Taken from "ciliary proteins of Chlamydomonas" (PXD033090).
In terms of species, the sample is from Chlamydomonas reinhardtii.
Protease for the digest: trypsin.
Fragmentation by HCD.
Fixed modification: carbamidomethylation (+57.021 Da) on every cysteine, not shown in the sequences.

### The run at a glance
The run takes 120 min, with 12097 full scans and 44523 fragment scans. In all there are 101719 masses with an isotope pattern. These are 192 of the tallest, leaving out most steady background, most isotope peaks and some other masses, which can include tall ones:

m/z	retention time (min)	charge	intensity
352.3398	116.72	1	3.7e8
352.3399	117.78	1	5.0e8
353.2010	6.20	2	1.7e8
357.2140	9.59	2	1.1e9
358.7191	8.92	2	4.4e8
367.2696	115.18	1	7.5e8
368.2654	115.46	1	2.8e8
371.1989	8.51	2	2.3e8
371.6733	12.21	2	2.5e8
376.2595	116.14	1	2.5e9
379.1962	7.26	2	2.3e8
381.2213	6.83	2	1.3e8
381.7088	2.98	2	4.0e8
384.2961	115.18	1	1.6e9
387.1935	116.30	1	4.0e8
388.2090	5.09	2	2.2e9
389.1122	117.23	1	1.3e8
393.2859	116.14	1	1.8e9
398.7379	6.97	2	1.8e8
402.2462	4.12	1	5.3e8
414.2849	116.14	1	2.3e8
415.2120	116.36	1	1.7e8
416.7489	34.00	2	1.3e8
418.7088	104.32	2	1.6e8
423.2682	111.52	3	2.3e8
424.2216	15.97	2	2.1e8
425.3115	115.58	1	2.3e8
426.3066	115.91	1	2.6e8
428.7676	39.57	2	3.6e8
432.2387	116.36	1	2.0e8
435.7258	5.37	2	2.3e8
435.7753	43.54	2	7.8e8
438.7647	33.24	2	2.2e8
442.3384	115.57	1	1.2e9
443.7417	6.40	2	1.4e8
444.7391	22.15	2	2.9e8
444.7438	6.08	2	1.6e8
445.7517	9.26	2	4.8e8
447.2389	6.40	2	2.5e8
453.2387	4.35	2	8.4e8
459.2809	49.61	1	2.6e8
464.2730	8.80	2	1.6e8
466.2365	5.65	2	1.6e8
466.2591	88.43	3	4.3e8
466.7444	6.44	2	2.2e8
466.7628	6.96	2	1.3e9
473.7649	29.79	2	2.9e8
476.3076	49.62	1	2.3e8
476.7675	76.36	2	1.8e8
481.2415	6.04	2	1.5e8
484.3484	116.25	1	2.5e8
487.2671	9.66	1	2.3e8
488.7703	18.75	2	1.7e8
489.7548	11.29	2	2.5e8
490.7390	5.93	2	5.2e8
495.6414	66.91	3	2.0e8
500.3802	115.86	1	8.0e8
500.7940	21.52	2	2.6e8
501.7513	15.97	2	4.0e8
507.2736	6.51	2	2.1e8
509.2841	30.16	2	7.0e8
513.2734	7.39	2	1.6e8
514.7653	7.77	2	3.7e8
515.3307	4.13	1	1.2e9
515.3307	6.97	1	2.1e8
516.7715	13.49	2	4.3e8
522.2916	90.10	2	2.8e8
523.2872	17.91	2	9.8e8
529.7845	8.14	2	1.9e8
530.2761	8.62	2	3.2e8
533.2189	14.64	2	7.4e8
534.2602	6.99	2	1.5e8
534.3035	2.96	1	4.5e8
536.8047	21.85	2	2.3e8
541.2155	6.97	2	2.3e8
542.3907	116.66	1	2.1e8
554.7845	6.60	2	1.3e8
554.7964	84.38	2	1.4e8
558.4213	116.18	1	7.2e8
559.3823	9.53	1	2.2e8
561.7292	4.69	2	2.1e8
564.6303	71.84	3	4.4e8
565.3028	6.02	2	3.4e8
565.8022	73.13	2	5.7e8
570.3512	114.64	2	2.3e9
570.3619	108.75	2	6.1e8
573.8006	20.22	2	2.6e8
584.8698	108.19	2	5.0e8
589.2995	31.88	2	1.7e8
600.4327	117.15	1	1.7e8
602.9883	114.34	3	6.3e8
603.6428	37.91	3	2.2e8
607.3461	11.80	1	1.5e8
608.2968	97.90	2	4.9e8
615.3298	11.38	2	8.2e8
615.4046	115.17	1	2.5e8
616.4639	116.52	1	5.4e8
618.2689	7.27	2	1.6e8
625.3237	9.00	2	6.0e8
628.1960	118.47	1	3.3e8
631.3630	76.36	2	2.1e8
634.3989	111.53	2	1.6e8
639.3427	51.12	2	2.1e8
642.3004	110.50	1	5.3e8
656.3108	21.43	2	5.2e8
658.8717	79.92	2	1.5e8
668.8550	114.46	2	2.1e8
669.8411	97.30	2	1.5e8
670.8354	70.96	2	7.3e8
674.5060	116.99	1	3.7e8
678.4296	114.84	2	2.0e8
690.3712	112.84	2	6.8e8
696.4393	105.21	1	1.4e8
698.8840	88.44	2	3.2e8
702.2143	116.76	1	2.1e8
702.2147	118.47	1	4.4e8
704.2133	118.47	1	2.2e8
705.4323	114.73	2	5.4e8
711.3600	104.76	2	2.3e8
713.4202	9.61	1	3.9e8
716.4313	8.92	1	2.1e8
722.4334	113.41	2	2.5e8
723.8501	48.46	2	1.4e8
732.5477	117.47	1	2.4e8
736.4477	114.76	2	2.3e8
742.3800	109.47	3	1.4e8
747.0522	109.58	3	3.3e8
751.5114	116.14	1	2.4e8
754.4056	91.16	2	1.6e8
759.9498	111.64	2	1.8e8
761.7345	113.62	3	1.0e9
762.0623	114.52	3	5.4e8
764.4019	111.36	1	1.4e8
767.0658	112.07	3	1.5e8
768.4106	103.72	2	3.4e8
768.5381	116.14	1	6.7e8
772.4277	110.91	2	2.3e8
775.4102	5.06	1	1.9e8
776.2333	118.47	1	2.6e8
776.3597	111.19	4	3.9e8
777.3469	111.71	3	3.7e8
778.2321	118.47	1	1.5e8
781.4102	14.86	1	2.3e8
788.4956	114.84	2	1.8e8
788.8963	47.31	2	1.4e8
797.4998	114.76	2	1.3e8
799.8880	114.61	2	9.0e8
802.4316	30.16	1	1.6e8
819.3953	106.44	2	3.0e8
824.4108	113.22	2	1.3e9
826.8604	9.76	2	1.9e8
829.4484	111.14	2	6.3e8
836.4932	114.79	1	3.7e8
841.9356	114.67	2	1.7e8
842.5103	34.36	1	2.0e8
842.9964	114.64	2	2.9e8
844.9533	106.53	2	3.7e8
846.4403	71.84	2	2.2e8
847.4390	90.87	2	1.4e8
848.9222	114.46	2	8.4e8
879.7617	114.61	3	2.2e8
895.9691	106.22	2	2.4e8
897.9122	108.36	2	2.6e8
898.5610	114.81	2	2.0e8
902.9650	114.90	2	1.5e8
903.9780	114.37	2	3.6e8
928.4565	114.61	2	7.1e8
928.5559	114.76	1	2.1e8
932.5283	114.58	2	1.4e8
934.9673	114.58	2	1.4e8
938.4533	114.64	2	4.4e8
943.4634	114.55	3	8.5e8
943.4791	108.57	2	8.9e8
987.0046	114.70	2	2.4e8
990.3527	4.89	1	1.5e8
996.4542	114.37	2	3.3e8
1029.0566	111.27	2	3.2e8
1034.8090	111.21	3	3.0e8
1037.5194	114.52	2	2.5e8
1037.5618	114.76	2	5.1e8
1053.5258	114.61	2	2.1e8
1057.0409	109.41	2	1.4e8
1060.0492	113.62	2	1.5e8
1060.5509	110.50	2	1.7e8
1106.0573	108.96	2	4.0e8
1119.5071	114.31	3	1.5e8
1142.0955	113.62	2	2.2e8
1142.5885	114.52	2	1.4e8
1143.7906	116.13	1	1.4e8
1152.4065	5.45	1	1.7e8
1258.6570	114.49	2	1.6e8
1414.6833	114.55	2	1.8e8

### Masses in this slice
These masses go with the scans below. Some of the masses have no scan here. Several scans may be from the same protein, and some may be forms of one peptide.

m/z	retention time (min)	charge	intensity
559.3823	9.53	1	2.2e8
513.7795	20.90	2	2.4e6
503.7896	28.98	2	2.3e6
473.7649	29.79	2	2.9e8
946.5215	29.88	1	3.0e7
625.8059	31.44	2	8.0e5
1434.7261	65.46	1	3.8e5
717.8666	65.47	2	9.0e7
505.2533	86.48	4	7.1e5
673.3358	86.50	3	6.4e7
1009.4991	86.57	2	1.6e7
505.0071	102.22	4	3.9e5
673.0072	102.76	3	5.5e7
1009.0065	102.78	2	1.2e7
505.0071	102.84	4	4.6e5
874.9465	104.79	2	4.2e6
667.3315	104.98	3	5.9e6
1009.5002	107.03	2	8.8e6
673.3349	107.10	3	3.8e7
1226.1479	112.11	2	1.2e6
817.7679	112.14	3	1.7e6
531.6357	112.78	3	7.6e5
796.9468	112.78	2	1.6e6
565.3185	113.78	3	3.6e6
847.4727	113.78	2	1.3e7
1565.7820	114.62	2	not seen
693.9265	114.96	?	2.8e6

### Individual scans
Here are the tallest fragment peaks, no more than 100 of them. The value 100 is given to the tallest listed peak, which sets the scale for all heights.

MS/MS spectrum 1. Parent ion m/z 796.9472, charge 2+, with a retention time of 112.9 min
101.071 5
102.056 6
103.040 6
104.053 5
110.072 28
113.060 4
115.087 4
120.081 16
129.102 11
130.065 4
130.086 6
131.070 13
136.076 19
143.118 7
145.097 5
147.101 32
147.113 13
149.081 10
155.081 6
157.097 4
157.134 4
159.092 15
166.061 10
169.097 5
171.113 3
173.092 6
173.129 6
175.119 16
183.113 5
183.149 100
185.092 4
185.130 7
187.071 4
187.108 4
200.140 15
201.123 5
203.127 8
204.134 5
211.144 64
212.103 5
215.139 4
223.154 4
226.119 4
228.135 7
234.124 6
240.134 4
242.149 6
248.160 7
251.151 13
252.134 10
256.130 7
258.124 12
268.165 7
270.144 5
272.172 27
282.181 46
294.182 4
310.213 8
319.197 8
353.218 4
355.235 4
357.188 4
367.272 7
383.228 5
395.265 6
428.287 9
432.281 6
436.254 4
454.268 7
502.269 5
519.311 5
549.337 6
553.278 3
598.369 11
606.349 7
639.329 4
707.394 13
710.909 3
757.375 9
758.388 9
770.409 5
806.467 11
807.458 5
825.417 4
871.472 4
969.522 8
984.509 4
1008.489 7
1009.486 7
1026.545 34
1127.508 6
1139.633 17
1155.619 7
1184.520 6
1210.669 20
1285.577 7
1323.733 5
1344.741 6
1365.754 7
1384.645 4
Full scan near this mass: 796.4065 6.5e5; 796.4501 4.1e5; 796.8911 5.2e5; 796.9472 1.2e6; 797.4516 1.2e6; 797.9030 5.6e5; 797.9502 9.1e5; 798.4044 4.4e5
Peak labels: y1 +K = 147.113, y2 +T = 248.160, y3 +A = 319.197, y4 +I = 432.281, y5 +S = 519.311, y6 +S = 606.349, y7 +T = 707.394, y8 +V = 806.467, y9 +Y = 969.522, y10 +G = 1026.545, y11 +L = 1139.633, y12 +A = 1210.669, y14++ +PI = 710.909, b2 +AT = 173.092, b3 +P = 270.144, b4 +I = 383.228, b5 +A = 454.268, y1-H2O = 129.102, y1-NH3 = 130.086, b2-H2O = 155.081, b3-H2O = 252.134, b5-H2O = 436.254, b6-H2O = 549.337, a2 = 145.097, a3 = 242.149, a4 = 355.235, int PIA = 282.181, int PIAL = 395.265, imm Y = 136.076
Ranking:
1. ATPIALGYVTSSIATK [firm, 99%]

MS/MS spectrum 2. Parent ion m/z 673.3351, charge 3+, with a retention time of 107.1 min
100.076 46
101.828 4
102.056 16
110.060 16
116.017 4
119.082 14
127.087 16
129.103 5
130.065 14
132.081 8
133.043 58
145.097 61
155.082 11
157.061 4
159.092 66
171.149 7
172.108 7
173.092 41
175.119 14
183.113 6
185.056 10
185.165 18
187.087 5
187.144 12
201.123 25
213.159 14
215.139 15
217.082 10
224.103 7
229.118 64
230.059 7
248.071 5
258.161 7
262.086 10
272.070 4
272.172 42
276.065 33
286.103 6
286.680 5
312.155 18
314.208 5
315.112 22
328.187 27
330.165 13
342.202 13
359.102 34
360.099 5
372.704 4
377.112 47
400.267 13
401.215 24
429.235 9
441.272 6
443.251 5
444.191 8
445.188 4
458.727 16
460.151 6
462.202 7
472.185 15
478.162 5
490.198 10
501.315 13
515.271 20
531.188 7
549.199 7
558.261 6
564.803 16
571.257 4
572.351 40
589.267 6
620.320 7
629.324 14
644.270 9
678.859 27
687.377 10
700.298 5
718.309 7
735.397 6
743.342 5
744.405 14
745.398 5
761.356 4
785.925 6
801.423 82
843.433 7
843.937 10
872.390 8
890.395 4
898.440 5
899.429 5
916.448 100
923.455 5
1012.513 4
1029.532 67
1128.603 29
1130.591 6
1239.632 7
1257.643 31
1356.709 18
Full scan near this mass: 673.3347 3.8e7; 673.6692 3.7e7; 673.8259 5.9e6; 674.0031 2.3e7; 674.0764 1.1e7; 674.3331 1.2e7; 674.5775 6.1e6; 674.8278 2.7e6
Peak labels: y1 +R = 175.119, y2 +P = 272.172, y3 +K = 400.267, y4 +T = 501.315, y5 +A = 572.351, y5++ = 286.680, y6 +D = 687.377, y7 +G = 744.405, y7++ = 372.704, y8 +G = 801.423, y8++ = 401.215, y9 +N(+0.98) = 916.448, y9++ = 458.727, y10 +L = 1029.532, y10++ = 515.271, y11 +V = 1128.603, y11++ = 564.803, y12 +E = 1257.643, y12++ = 629.324, y13 +V = 1356.709, y13++ = 678.859, y14++ +I = 735.397, y15++ +T = 785.925, y16++ +D = 843.433, y17++ +C = 923.455, b2 +AT = 173.092, b5 +CDT = 549.199, b7 +IV = 761.356, b8 +E = 890.395, y9-H2O = 898.440, y9-NH3 = 899.429, y10-NH3 = 1012.513, y12-H2O = 1239.632, y12-H2O++ = 620.320, b2-H2O = 155.082, b3-H2O = 315.112, b5-H2O = 531.188, b6-H2O = 644.270, b7-H2O = 743.342, b8-H2O = 872.390, a2 = 145.097, int IV-CO = 185.165, int TI-CO = 187.144, int VE-CO = 201.123, int IV = 213.159, int TI = 215.139, int DT = 217.082, int VE = 229.118, int CD-CO = 248.071, int TC = 262.086, int CD = 276.065, int DTI-H2O = 312.155, int TIV = 314.208, int VEV = 328.187, int DTI = 330.165, int IVE = 342.202, int TCD-H2O = 359.102, int TCD = 377.112, int DTIV = 429.235, int IVEV = 441.272, int TIVE = 443.251, int TCDT = 478.162, int CDTI = 490.198, imm E = 102.056, imm C(cam) = 133.043, y16++ M+1 = 843.937
Ranking:
1. ATCDTIVEVLN(+0.98)GGDATKPR [firm, 99%]

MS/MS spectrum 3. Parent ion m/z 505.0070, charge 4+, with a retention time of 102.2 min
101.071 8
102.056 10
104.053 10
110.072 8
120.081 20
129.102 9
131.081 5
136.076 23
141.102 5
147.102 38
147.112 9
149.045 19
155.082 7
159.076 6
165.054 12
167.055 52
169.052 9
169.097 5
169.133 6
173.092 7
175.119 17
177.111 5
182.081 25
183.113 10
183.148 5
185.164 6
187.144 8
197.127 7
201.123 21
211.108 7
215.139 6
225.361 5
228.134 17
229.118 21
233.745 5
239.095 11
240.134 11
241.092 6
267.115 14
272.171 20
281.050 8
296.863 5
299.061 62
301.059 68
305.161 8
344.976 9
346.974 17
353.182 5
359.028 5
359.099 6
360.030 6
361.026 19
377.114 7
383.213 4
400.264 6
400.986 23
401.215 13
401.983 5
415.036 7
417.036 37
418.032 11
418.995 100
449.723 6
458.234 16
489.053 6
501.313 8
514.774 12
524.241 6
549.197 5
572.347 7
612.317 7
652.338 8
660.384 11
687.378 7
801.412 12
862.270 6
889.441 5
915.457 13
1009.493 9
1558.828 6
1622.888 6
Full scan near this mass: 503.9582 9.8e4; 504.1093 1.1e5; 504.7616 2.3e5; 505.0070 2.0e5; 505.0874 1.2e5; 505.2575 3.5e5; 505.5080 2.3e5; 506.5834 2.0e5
Relative to scan 2, the neutral mass is about 0.98 Da lighter. Shared peaks include that scan's y1, y2, y3, y4, y5, y6, y8 and y8++. Moved by the same mass, divided by the ion's charge: that scan's y9 to 915.457, y9++ to 458.234, y10++ to 514.774.
Peak labels: y1 +R = 175.119, y2 +P = 272.171, y3 +K = 400.264, y4 +T = 501.313, y5 +A = 572.347, y6 +D = 687.378, y8 +GG = 801.412, y8++ = 401.215, y9 +N = 915.457, y9++ = 458.234, y10++ +L = 514.774, b2 +AT = 173.092, b5 +CDT = 549.197, y9-NH3++ = 449.723, b2-H2O = 155.082, imm E = 102.056
Ranking:
1. ATCDTIVEVLNGGDATKPR [good, 90%]

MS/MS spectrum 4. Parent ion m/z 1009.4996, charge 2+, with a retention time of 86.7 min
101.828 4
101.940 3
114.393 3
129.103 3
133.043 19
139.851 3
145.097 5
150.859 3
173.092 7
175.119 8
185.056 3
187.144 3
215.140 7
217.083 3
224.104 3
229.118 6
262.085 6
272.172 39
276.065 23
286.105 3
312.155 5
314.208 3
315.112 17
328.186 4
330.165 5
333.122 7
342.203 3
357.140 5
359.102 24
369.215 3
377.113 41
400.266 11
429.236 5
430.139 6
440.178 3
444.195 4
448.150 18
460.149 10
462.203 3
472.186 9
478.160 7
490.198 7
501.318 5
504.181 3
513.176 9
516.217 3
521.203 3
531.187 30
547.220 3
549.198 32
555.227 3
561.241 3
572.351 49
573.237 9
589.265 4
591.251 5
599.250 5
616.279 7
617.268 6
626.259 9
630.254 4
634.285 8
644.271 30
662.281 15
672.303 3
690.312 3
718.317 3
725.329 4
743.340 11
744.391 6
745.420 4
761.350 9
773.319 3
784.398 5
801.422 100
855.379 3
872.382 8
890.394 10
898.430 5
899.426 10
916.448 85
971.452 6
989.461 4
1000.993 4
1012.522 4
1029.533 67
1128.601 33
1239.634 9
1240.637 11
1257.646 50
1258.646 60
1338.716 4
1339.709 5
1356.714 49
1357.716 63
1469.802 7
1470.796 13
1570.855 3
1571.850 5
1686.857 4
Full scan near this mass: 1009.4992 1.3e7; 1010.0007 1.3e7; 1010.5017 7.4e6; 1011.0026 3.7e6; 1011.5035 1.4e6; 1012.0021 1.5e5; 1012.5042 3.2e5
Same neutral mass as scan 2, in a different charge state, but 20 min earlier. Shared peaks include scan 2's y4, y5, y8, y9, y10, y11, y12 and y13.
Peak labels: y1 +R = 175.119, y2 +P = 272.172, y3 +K = 400.266, y4 +T = 501.318, y5 +A = 572.351, y8 +GGD = 801.422, y9 +N(+0.98) = 916.448, y10 +L = 1029.533, y11 +V = 1128.601, y12 +E = 1257.646, y13 +V = 1356.714, y14 +I = 1469.802, y15 +T = 1570.855, b2 +AT = 173.092, b3 +C = 333.122, b4 +D = 448.150, b5 +T = 549.198, b6 +I = 662.281, b7 +V = 761.350, b8 +E = 890.394, b9 +V = 989.461, y8-NH3 = 784.398, y9-H2O = 898.430, y9-NH3 = 899.426, y12-H2O = 1239.634, b3-H2O = 315.112, b4-H2O = 430.139, b5-H2O = 531.187, b6-H2O = 644.271, b7-H2O = 743.340, b8-H2O = 872.382, b9-H2O = 971.452, a2 = 145.097, a5 = 521.203, a6 = 634.285, parent-NH3++ = 1000.993, int TI-CO = 187.144, int TI = 215.140, int DT = 217.083, int VE = 229.118, int TC = 262.085, int CD = 276.065, int DTI-H2O = 312.155, int TIV = 314.208, int VEV = 328.186, int DTI = 330.165, int IVE = 342.203, int TCD-H2O = 359.102, int TCD = 377.113, int DTIV = 429.236, int TCDT = 478.160, int CDTI = 490.198, imm C(cam) = 133.043, y12-H2O M+1 = 1240.637, y12 M+1 = 1258.646, y13 M+1 = 1357.716, y15 M+1 = 1571.850
Ranking:
1. ATCDTIVEVLN(+0.98)GGDATKPR [firm, 99%]

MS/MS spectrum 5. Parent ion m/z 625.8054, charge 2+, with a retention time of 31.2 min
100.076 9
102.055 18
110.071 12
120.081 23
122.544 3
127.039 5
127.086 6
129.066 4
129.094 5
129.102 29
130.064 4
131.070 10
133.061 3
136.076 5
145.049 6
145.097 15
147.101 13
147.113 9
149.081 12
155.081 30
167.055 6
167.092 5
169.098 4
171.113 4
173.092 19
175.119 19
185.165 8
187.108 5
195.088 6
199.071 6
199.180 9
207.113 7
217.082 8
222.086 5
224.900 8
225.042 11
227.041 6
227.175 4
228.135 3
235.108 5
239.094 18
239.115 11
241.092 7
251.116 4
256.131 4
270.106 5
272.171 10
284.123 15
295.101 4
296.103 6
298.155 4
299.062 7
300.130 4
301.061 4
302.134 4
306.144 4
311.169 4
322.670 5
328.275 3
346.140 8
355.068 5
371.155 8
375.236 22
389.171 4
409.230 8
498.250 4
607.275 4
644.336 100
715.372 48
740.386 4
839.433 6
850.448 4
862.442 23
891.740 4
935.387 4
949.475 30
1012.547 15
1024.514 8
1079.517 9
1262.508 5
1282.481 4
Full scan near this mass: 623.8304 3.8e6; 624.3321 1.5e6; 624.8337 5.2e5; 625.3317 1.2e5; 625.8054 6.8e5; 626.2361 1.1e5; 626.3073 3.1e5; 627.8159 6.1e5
Peak labels: y1 +R = 175.119, y3 +TV = 375.236, y6 +PGD = 644.336, y6++ = 322.670, y7 +A = 715.372, y8 +F = 862.442, y9 +S = 949.475, b2 +AT = 173.092, b3 +E = 302.134, b4 +S = 389.171, b6 +FA = 607.275, b2-H2O = 155.081, b3-H2O = 284.123, b4-H2O = 371.155, a2 = 145.097, int AP = 169.098, int ES-H2O = 199.071, int SF-CO = 207.113, int ES = 217.082, int SF = 235.108, int PGD = 270.106, int SFA = 306.144, imm E = 102.055, imm F = 120.081
Ranking:
1. ATESFAPGDTVR [firm, 99%]

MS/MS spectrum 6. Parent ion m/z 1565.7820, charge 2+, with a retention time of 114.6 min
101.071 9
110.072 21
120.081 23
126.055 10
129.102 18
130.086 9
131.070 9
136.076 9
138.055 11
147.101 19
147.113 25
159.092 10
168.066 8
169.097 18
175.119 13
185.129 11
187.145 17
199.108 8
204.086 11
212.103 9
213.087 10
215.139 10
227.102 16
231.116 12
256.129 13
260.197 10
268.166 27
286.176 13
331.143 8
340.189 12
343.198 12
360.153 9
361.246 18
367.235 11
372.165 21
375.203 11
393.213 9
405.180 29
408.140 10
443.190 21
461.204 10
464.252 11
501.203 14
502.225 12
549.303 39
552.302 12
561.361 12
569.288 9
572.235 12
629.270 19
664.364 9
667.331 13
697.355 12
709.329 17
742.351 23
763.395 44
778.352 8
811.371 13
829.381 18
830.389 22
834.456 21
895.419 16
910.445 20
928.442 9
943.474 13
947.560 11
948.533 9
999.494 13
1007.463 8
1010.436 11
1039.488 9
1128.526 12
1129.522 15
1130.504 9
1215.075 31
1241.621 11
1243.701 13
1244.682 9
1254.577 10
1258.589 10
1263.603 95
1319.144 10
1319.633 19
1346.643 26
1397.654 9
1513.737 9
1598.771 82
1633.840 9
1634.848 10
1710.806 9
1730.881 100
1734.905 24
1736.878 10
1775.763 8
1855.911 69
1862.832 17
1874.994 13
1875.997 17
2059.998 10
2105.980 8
Peak labels: y1 +K = 147.113, y2 +L = 260.197, y3 +T = 361.246, y5 +TV = 561.361, y8 +ASD = 834.456, y17 = 1734.905, y1-H2O = 129.102, y1-NH3 = 130.086, b2-H2O = 231.116, b5-H2O = 502.225, imm F = 120.081
Ranking:
1. TFN(+0.98)GVCSVASATTVTGTTNEALLASDTVTLK [fair, 80%]

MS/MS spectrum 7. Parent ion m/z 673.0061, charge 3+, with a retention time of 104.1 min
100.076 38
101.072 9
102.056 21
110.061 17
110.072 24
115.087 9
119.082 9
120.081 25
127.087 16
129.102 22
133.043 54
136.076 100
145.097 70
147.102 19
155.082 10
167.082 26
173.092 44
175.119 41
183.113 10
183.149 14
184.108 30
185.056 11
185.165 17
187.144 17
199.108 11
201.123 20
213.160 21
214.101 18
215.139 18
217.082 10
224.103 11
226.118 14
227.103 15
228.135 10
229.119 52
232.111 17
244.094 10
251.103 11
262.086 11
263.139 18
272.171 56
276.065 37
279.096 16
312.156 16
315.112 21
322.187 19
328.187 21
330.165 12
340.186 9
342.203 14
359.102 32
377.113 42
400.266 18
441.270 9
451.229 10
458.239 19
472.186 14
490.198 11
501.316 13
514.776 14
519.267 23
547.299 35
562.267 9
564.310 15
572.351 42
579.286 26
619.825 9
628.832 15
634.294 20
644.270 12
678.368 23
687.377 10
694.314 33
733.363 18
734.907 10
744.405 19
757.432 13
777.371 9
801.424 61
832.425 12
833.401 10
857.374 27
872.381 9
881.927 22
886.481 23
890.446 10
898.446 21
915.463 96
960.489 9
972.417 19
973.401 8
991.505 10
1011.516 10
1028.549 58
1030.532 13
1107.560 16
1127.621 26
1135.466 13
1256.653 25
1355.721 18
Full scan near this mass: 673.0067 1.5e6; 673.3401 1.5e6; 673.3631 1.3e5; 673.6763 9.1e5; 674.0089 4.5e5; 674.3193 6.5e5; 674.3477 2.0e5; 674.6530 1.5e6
Same neutral mass as scan 3, in a different charge state, but 2 min later. The peaks in common include that scan's y3, y4, y5, y6, y8, y9, y9++ and y10++.
Peak labels: y1 +R = 175.119, y2 +P = 272.171, y3 +K = 400.266, y4 +T = 501.316, y5 +A = 572.351, y6 +D = 687.377, y7 +G = 744.405, y8 +G = 801.424, y9 +N = 915.463, y9++ = 458.239, y10 +L = 1028.549, y10++ = 514.776, y11 +V = 1127.621, y11++ = 564.310, y12 +E = 1256.653, y12++ = 628.832, y13 +V = 1355.721, y13++ = 678.368, y14++ +I = 734.907, b2 +AT = 173.092, y9-NH3 = 898.446, y10-NH3 = 1011.516, y12-H2O++ = 619.825, b2-H2O = 155.082, b3-H2O = 315.112, b6-H2O = 644.270, b8-H2O = 872.381, a2 = 145.097, int GDA = 244.094, int DTI-H2O = 312.156, int VEV = 328.187, int DTI = 330.165, int IVE = 342.203, int TCD-H2O = 359.102, int TCD = 377.113, int IVEV = 441.270, int CDTI = 490.198, imm E = 102.056, imm C(cam) = 133.043
Ranking:
1. ATCDTIVEVLNGGDATKPR [firm, 99%]

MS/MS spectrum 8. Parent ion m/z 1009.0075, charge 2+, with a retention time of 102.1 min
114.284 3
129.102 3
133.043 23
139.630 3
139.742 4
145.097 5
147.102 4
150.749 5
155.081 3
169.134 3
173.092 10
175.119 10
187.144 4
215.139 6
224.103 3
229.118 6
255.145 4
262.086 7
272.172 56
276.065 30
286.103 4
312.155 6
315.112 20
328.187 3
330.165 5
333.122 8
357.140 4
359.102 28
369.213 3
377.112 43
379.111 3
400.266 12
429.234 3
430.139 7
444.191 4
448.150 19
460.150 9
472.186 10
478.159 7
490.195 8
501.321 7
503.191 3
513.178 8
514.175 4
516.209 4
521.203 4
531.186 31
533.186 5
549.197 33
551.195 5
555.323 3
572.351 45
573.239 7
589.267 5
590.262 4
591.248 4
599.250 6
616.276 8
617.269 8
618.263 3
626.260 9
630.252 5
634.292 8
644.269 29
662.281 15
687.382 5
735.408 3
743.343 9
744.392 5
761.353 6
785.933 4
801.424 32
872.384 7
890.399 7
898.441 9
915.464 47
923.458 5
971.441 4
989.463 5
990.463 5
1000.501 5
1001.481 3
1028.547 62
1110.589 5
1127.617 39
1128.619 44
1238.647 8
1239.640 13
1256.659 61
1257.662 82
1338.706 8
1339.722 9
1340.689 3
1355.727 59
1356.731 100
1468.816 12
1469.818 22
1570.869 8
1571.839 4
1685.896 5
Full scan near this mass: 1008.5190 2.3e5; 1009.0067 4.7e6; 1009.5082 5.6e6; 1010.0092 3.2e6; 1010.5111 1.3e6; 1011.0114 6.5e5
Same neutral mass as scan 3, at another charge and at about the same time. Shared peaks include that scan's b5, y1, y2, y3, y5, y6, y8 and y9.
Peak labels: y1 +R = 175.119, y2 +P = 272.172, y3 +K = 400.266, y5 +AT = 572.351, y6 +D = 687.382, y8 +GG = 801.424, y9 +N = 915.464, y10 +L = 1028.547, y11 +V = 1127.617, y12 +E = 1256.659, y13 +V = 1355.727, y14 +I = 1468.816, b2 +AT = 173.092, b3 +C = 333.122, b4 +D = 448.150, b5 +T = 549.197, b6 +I = 662.281, b7 +V = 761.353, b8 +E = 890.399, b9 +V = 989.463, y2-NH3 = 255.145, y5-NH3 = 555.323, y9-NH3 = 898.441, y11-NH3 = 1110.589, y12-H2O = 1238.647, y12-NH3 = 1239.640, y13-NH3 = 1338.706, b2-H2O = 155.081, b3-H2O = 315.112, b4-H2O = 430.139, b5-H2O = 531.186, b6-H2O = 644.269, b7-H2O = 743.343, b8-H2O = 872.384, a2 = 145.097, a5 = 521.203, int TI-CO = 187.144, int TI = 215.139, int VE = 229.118, int TC = 262.086, int CD = 276.065, int DTI-H2O = 312.155, int VEV = 328.187, int DTI = 330.165, int TCD-H2O = 359.102, int TCD = 377.112, int DTIV = 429.234, int TCDT = 478.159, int CDTI = 490.195, imm C(cam) = 133.043, b9 M+1 = 990.463, y11 M+1 = 1128.619, y12 M+1 = 1257.662
Ranking:
1. ATCDTIVEVLNGGDATKPR [firm, 99%]

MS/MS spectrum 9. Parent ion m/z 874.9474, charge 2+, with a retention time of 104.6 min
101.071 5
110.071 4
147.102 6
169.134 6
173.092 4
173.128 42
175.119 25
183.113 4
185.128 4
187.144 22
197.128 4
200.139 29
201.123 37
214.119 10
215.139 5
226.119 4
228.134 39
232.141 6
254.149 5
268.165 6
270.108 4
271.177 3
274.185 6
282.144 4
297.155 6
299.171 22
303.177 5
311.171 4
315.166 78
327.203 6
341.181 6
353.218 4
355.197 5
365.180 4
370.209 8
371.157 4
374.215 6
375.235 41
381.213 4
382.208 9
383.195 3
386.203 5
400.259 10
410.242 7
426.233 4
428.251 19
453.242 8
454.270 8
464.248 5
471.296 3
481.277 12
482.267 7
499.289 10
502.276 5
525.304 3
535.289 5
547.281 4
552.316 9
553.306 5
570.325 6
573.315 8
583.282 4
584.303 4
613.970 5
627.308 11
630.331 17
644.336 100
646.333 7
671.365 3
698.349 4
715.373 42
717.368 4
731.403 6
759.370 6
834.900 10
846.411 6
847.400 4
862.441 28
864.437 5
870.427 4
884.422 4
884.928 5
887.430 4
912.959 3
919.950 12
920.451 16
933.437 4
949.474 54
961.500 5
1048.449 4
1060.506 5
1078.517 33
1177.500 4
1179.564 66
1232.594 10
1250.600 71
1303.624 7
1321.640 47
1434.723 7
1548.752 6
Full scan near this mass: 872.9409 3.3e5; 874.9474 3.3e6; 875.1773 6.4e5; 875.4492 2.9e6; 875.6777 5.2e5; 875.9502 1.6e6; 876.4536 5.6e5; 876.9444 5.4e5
Against scan 5, this peptide measures about 498.28 Da heavier. Recurring here: that scan's y1, y3, y6, y7, y8 and y9. Shifted by that mass: that scan's b2 to 671.365 (b7 here).
Peak labels: y1 +R = 175.119, y2 +V = 274.185, y3 +T = 375.235, y5 +GD = 547.281, y6 +P = 644.336, y7 +A = 715.373, y8 +F = 862.441, y9 +S = 949.474, y10 +E = 1078.517, y11 +T = 1179.564, y12 +A = 1250.600, y13 +A = 1321.640, y14 +L = 1434.723, y15 +N = 1548.752, b2 +TV = 201.123, b3 +N = 315.166, b4 +L = 428.251, b5 +A = 499.289, b6 +A = 570.325, b7 +T = 671.365, y6-NH3 = 627.308, y7-NH3 = 698.349, y10-H2O = 1060.506, y12-H2O = 1232.594, y13-H2O = 1303.624, b2-H2O = 183.113, b3-H2O = 297.155, b4-H2O = 410.242, b5-H2O = 481.277, b6-H2O = 552.316, b9-NH3 = 870.427, a2 = 173.128, a5 = 471.296, int AT = 173.092, int LA = 185.128, int NL-CO = 200.139, int VN = 214.119, int APG = 226.119, int NL = 228.134, int PGD = 270.108, int NLA = 299.171, int VNL = 327.203, int NLAA = 370.209, int PGDT = 371.157
Ranking:
1. TVNLAATESFAPGDTVR [firm, 99%]

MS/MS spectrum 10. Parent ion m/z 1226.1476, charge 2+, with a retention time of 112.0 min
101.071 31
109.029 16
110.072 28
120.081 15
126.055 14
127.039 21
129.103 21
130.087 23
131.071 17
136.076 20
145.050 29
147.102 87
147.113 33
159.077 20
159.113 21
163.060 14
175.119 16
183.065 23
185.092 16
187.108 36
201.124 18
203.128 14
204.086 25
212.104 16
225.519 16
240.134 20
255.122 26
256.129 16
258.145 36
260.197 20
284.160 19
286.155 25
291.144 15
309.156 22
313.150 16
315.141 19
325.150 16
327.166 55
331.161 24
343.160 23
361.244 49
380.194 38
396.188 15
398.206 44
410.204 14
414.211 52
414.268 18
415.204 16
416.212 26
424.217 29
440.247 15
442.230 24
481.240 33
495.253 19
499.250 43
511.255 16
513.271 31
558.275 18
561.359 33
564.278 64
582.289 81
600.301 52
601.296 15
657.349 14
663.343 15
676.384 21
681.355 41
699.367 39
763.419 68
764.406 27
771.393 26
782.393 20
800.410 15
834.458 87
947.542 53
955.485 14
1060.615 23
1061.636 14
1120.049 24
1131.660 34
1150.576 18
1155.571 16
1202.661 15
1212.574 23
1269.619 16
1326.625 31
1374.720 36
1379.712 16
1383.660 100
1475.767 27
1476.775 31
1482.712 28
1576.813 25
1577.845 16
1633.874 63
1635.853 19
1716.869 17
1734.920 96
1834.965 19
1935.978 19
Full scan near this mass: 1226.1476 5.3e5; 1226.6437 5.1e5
Peak labels: y1 +K = 147.113, y2 +L = 260.197, y3 +T = 361.244, y5 +TV = 561.359, y6 +D = 676.384, y7 +S = 763.419, y8 +A = 834.458, y9 +L = 947.542, y10 +L = 1060.615, y11 +A = 1131.660, y14 +TNE = 1475.767, y15 +T = 1576.813, y16 +G = 1633.874, y17 +T = 1734.920, b2 +SV = 187.108, b3 +A = 258.145, b5 +SA = 416.212, y1-H2O = 129.103, y1-NH3 = 130.087, y17-H2O = 1716.869, b3-H2O = 240.134, b4-H2O = 327.166, b5-H2O = 398.206, b6-H2O = 499.250, b7-H2O = 600.301, b8-H2O = 699.367, b9-H2O = 800.410, a2 = 159.113, int ASAT = 331.161, y14 M+1 = 1476.775
Ranking:
1. SVASATTVTGTTNEALLASDTVTLK [firm, 99%]

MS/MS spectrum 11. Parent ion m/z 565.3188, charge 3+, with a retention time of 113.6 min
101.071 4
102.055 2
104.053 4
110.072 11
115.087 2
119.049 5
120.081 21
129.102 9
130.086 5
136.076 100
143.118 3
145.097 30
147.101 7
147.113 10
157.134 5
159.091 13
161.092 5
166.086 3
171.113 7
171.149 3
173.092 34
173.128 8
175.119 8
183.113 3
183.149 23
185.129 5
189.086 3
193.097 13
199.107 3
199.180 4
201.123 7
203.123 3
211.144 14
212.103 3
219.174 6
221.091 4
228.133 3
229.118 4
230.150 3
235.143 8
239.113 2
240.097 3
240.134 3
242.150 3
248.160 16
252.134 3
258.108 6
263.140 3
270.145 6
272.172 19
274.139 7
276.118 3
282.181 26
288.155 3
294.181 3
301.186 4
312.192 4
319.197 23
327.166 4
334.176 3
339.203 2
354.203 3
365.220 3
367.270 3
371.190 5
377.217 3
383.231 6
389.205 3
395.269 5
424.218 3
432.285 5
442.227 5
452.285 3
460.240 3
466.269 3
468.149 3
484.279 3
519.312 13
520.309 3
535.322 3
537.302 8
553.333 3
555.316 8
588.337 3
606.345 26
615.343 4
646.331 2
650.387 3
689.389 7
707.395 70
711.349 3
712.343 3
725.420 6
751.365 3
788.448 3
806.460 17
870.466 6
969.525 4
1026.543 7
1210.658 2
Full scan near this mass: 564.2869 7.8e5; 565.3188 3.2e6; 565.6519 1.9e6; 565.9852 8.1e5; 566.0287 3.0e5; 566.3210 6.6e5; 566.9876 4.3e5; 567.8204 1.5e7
Compared with scan 1, this peptide measures about 101.05 Da heavier. The peaks in common include scan 1's y4, y5, y6, y7, y8, y9, y10 and y12. Moved by the same mass: that scan's b2 to 274.139 (b3 here), b3 to 371.190 (b4 here), b4 to 484.279 (b5 here), b5 to 555.316 (b6 here).
Peak labels: y1 +K = 147.113, y2 +T = 248.160, y3 +A = 319.197, y4 +I = 432.285, y5 +S = 519.312, y6 +S = 606.345, y7 +T = 707.395, y7++ = 354.203, y8 +V = 806.460, y9 +Y = 969.525, y10 +G = 1026.543, y12 +AL = 1210.658, b2 +TA = 173.092, b3 +T = 274.139, b4 +P = 371.190, b5 +I = 484.279, b6 +A = 555.316, b8 +LG = 725.420, y1-H2O = 129.102, y1-NH3 = 130.086, y2-H2O = 230.150, y3-H2O = 301.186, y6-H2O = 588.337, y7-H2O = 689.389, y8-H2O = 788.448, b5-H2O = 466.269, b6-H2O = 537.302, b7-H2O = 650.387, b9-H2O = 870.466, a2 = 145.097, int LG-CO = 143.118, int IA-CO = 157.134, int TS-CO = 161.092, int LG = 171.113, int VT-CO = 173.128, int VT-H2O = 183.113, int PI-CO = 183.149, int IA = 185.129, int TS = 189.086, int GY-CO = 193.097, int TP = 199.107, int VT = 201.123, int PI = 211.144, int GY = 221.091, int YV-CO = 235.143, int ALG = 242.150, int ATP-H2O = 252.134, int TSS-H2O = 258.108, int YV = 263.140, int ATP = 270.145, int TSS = 276.118, int PIA = 282.181, int VTS = 288.155, int TPI-H2O = 294.181, int TPI = 312.192, int LGY = 334.176, int ATPI = 383.231, int TSSI = 389.205, int PIALG = 452.285, imm Y = 136.076
Ranking:
1. TATPIALGYVTSSIATK [firm, 99%]

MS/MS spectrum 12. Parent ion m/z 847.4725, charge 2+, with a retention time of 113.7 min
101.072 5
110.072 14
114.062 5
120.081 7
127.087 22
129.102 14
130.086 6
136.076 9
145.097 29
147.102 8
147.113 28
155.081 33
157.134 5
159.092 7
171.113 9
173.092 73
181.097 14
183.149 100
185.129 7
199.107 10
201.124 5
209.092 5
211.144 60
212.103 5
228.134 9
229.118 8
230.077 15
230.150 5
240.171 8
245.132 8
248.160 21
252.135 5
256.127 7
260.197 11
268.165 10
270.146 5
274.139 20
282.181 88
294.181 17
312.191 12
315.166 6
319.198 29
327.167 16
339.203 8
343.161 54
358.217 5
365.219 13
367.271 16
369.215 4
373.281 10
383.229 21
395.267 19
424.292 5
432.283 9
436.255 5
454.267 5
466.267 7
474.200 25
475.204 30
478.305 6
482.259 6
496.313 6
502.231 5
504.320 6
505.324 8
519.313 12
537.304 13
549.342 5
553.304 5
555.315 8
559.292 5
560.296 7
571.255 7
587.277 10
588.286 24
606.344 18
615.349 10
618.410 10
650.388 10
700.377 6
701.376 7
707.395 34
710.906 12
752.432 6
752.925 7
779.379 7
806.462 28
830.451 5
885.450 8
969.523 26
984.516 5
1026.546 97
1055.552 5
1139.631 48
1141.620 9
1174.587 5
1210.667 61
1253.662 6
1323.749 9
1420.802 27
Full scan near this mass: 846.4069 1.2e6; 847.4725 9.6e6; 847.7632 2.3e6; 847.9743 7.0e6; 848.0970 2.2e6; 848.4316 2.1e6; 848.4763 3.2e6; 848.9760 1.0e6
The same neutral mass as scan 11, at another charge and at about the same time. Shared peaks include scan 11's y4, y5, y6, y7, y8, y9, y10 and y12.
Peak labels: y1 +K = 147.113, y2 +T = 248.160, y3 +A = 319.198, y4 +I = 432.283, y5 +S = 519.313, y6 +S = 606.344, y7 +T = 707.395, y8 +V = 806.462, y9 +Y = 969.523, y10 +G = 1026.546, y11 +L = 1139.631, y12 +A = 1210.667, y13 +I = 1323.749, y14 +P = 1420.802, y14++ = 710.906, b2 +TA = 173.092, b3 +T = 274.139, b6 +PIA = 555.315, y1-H2O = 129.102, y1-NH3 = 130.086, y2-H2O = 230.150, b2-H2O = 155.081, b3-H2O = 256.127, b5-H2O = 466.267, b6-H2O = 537.304, b7-H2O = 650.388, a2 = 145.097, int IA-CO = 157.134, int LG = 171.113, int TP-H2O = 181.097, int PI-CO = 183.149, int IA = 185.129, int TP = 199.107, int VT = 201.124, int PI = 211.144, int ATP-H2O = 252.135, int ATP = 270.146, int PIA = 282.181, int TPI-H2O = 294.181, int TPI = 312.191, int ATPI = 383.229, int PIAL = 395.267, int PIALGY = 615.349, imm Y = 136.076
Ranking:
1. TATPIALGYVTSSIATK [firm, 99%]

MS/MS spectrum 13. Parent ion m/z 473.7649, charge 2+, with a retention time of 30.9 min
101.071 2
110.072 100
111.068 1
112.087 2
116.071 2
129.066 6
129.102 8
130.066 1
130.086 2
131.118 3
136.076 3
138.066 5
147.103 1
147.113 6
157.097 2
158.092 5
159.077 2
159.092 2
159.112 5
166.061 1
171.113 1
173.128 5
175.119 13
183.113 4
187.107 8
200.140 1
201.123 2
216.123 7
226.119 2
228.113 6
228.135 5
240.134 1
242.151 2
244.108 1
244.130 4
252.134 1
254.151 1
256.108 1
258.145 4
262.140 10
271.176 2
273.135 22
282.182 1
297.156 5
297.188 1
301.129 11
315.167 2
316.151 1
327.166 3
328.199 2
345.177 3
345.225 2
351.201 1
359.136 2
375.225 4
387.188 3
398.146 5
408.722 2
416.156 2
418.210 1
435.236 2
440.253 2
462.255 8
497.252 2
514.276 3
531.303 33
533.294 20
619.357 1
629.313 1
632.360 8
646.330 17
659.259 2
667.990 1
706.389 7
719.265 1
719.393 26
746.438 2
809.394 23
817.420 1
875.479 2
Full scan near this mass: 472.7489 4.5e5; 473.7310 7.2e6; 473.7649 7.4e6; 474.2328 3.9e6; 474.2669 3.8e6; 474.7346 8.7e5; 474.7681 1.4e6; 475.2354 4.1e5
Peak labels: y1 +K = 147.113, y2 +D = 262.140, y3 +L = 375.225, y4 +S = 462.255, y5 +A = 533.294, y6 +V = 632.360, y7 +S = 719.393, y9 +GV = 875.479, b2 +AG = 129.066, b3 +V = 228.135, b4 +S = 315.167, y1-H2O = 129.102, y1-NH3 = 130.086, y2-H2O = 244.130, y5-H2O++ = 258.145, b4-H2O = 297.156, a2 = 101.071, a3 = 200.140, int SLD = 316.151, int SVAS = 345.177, int ASLD = 387.188
Ranking:
1. AGVSVASLDK [firm, 99%]
Looks chimeric with: HYDWGLR/2 at m/z 473.73, with y1 = 175.119, b2 = 301.129, y3 = 345.225, b3 = 416.156, y4 = 531.303, y5 = 646.330, b5 = 659.259, y6 = 809.394

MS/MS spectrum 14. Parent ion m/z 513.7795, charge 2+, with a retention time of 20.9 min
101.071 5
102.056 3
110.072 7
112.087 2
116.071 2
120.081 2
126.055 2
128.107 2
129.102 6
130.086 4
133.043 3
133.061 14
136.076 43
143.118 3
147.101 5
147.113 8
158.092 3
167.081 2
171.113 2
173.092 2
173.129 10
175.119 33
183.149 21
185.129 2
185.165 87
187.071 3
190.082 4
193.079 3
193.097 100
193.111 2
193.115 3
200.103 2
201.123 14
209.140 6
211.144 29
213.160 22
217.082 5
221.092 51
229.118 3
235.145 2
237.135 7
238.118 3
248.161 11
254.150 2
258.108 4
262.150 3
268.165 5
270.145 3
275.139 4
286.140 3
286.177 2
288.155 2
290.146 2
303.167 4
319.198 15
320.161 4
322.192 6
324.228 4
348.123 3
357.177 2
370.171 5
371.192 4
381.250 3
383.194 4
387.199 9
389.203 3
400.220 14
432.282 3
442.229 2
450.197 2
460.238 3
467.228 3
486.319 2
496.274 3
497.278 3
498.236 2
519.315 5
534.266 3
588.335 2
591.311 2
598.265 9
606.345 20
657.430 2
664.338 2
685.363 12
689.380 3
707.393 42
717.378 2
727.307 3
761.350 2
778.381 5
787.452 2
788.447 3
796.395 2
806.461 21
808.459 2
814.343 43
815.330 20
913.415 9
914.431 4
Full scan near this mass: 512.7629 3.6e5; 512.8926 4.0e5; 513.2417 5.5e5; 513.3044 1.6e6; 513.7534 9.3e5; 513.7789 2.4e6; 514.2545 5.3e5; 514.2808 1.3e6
Against scan 1, the neutral mass is about 566.34 Da lighter. Recurring here: scan 1's y1, y2, y3, y4, y5, y6, y7 and y8.
Peak labels: y1 +K = 147.113, y2 +T = 248.161, y3 +A = 319.198, y4 +I = 432.282, y5 +S = 519.315, y6 +S = 606.345, y7 +T = 707.393, y8 +V = 806.461, b2 +GY = 221.092, b3 +V = 320.161, y1-H2O = 129.102, y1-NH3 = 130.086, y6-H2O = 588.335, y7-H2O = 689.380, y8-H2O = 788.447, a2 = 193.097, int IAT-H2O = 268.165, int VTS-H2O = 270.145, int IAT = 286.177, int VTS = 288.155, int TSSI = 389.203, imm Y = 136.076
Ranking:
1. GYVTSSIATK [firm, 99%]

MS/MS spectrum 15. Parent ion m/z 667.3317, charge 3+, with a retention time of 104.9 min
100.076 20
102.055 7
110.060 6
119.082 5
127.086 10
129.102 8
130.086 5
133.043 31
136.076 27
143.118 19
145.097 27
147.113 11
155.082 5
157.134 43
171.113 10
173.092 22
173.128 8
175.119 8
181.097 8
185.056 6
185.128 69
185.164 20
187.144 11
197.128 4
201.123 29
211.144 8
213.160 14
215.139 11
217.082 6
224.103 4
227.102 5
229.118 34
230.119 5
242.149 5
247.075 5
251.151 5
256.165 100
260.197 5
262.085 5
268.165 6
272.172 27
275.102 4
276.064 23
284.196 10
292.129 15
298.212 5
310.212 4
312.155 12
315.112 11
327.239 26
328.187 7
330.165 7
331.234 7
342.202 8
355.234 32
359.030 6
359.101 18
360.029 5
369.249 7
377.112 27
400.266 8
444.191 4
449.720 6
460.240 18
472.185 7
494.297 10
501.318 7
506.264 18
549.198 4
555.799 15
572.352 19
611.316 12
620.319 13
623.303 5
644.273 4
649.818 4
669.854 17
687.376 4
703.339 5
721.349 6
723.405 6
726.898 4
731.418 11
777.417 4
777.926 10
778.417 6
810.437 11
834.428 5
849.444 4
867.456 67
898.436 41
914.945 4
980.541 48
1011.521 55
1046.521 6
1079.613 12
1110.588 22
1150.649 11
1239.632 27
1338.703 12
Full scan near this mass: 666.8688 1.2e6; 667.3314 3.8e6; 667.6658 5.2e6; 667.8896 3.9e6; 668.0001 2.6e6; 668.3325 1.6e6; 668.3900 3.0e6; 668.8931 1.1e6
Relative to scan 7, the neutral mass is about 17.02 Da lighter. Recurring here: scan 7's b2, y1, y2, y3, y4, y5 and y6. Moved by the same mass, divided by the ion's charge: scan 7's y9 to 898.436, y9++ to 449.720, y10 to 1011.521, y10++ to 506.264, y11 to 1110.588.
Peak labels: y1 +R = 175.119, y2 +P = 272.172, y3 +K = 400.266, y4 +T = 501.318, y5 +A = 572.352, y6 +D = 687.376, y9 +N(-17.03)GG = 898.436, y9++ = 449.720, y10 +L = 1011.521, y10++ = 506.264, y11 +V = 1110.588, y11++ = 555.799, y12 +E = 1239.632, y12++ = 620.319, y13 +V = 1338.703, y13++ = 669.854, y16++ +DTI = 834.428, b2 +AT = 173.092, b5 +CDT = 549.198, y12-H2O++ = 611.316, b2-H2O = 155.082, b3-H2O = 315.112, b6-H2O = 644.273, a2 = 145.097, int DTI-H2O = 312.155, int VEV = 328.187, int DTI = 330.165, int IVE = 342.202, int TCD-H2O = 359.101, int TCD = 377.112, imm E = 102.055, imm C(cam) = 133.043
Ranking:
1. ATCDTIVEVLN(-17.03)GGDATKPR [fair, 70%]

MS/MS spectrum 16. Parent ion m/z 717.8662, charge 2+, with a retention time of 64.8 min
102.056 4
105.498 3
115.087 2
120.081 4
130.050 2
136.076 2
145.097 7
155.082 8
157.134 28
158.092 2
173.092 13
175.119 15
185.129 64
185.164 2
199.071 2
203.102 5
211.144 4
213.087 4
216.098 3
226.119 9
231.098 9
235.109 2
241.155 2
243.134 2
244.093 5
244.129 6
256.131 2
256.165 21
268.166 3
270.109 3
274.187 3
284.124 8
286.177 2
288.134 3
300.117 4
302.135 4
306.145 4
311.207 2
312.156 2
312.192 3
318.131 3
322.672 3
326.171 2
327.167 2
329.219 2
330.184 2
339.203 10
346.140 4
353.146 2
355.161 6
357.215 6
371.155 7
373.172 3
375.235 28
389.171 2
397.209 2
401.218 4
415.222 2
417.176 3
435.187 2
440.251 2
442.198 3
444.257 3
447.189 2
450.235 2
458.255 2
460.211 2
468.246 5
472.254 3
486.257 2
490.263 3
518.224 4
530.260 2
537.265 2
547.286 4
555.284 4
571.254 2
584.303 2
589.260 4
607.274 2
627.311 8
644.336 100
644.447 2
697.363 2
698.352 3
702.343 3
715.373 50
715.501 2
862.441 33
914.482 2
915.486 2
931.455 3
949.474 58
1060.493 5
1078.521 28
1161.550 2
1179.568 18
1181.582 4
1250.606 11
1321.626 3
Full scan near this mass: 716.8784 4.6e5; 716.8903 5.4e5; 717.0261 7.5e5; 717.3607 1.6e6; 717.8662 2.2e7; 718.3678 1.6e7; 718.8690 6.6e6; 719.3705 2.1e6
Compared with scan 5, this peptide measures about 184.12 Da heavier. The peaks in common include that scan's y1, y3, y6, y7, y8 and y9. Moved by the same mass: that scan's b2 to 357.215 (b4 here), b3 to 486.257 (b5 here).
Peak labels: y1 +R = 175.119, y2 +V = 274.187, y3 +T = 375.235, y4 +D = 490.263, y5 +G = 547.286, y6 +P = 644.336, y7 +A = 715.373, y8 +F = 862.441, y9 +S = 949.474, y10 +E = 1078.521, y11 +T = 1179.568, y12 +A = 1250.606, b2 +LA = 185.129, b3 +A = 256.165, b4 +T = 357.215, b5 +E = 486.257, b11 = 1060.493, b12 +T = 1161.550, y1-NH3 = 158.092, y4-H2O = 472.254, y5-NH3 = 530.260, y6-NH3 = 627.311, y7-H2O = 697.363, y7-NH3 = 698.352, y9-H2O = 931.455, b4-H2O = 339.203, b5-H2O = 468.246, b7-H2O = 702.343, a2 = 157.134, a4 = 329.219, int AT-CO = 145.097, int PG = 155.082, int AT = 173.092, int TE-CO = 203.102, int TE-H2O = 213.087, int APG = 226.119, int TE = 231.098, int SF = 235.109, int AAT = 244.129, int PGD = 270.109, int ATE-H2O = 284.124, int SFA-H2O = 288.134, int TES-H2O = 300.117, int ATE = 302.135, int SFA = 306.145, int TES = 318.131, int PGDT = 371.155, int AATE = 373.172, int ESFA = 435.187, imm E = 102.056, imm F = 120.081
Ranking:
1. LAATESFAPGDTVR [firm, 99%]

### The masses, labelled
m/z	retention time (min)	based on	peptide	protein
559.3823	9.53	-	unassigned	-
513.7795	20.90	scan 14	GYVTSSIATK	Uncharacterized protein (A0A2K3DCH9)
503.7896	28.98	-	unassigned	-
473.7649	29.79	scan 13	AGVSVASLDK	Uncharacterized protein (A0A2K3DCH9)
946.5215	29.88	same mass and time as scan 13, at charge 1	AGVSVASLDK	Uncharacterized protein (A0A2K3DCH9)
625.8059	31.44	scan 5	ATESFAPGDTVR	Uncharacterized protein (A0A2K3DCH9)
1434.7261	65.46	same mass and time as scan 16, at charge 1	LAATESFAPGDTVR	Uncharacterized protein (A0A2K3DCH9)
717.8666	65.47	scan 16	LAATESFAPGDTVR	Uncharacterized protein (A0A2K3DCH9)
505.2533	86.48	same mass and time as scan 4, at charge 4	ATCDTIVEVLN(+0.98)GGDATKPR	Uncharacterized protein (A0A2K3DCH9)
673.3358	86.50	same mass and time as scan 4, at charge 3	ATCDTIVEVLN(+0.98)GGDATKPR	Uncharacterized protein (A0A2K3DCH9)
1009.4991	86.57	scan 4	ATCDTIVEVLN(+0.98)GGDATKPR	Uncharacterized protein (A0A2K3DCH9)
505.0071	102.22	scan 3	ATCDTIVEVLNGGDATKPR	Uncharacterized protein (A0A2K3DCH9)
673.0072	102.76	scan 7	ATCDTIVEVLNGGDATKPR	Uncharacterized protein (A0A2K3DCH9)
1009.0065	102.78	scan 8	ATCDTIVEVLNGGDATKPR	Uncharacterized protein (A0A2K3DCH9)
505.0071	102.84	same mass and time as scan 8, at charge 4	ATCDTIVEVLNGGDATKPR	Uncharacterized protein (A0A2K3DCH9)
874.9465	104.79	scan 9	TVNLAATESFAPGDTVR	Uncharacterized protein (A0A2K3DCH9)
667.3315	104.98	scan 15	ATCDTIVEVLN(-17.03)GGDATKPR (uncertain)	Uncharacterized protein (A0A2K3DCH9), if the peptide is right
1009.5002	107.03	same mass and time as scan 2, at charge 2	ATCDTIVEVLN(+0.98)GGDATKPR	Uncharacterized protein (A0A2K3DCH9)
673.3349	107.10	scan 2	ATCDTIVEVLN(+0.98)GGDATKPR	Uncharacterized protein (A0A2K3DCH9)
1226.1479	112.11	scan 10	SVASATTVTGTTNEALLASDTVTLK	Uncharacterized protein (A0A2K3DCH9)
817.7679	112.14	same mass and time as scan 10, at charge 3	SVASATTVTGTTNEALLASDTVTLK	Uncharacterized protein (A0A2K3DCH9)
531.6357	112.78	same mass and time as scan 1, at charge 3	ATPIALGYVTSSIATK	Uncharacterized protein (A0A2K3DCH9)
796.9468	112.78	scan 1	ATPIALGYVTSSIATK	Uncharacterized protein (A0A2K3DCH9)
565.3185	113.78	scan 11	TATPIALGYVTSSIATK	Uncharacterized protein (A0A2K3DCH9)
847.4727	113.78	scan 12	TATPIALGYVTSSIATK	Uncharacterized protein (A0A2K3DCH9)
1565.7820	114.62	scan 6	TFN(+0.98)GVCSVASATTVTGTTNEALLASDTVTLK (uncertain)	Uncharacterized protein (A0A2K3DCH9), if the peptide is right
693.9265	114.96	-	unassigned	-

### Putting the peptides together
- Scans 1, 2, 3, 4, 5, 7, 8, 9, 10, 11, 12, 13, 14 and 16: 9 peptides of Uncharacterized protein (CHLRE_09g392867v5, A0A2K3DCH9). These scans cover residues 1395-1413, 1429-1445, 1469-1485, 1502-1511 and 1639-1663 of its 4389 residues. Scans 6 and 15 may belong here too.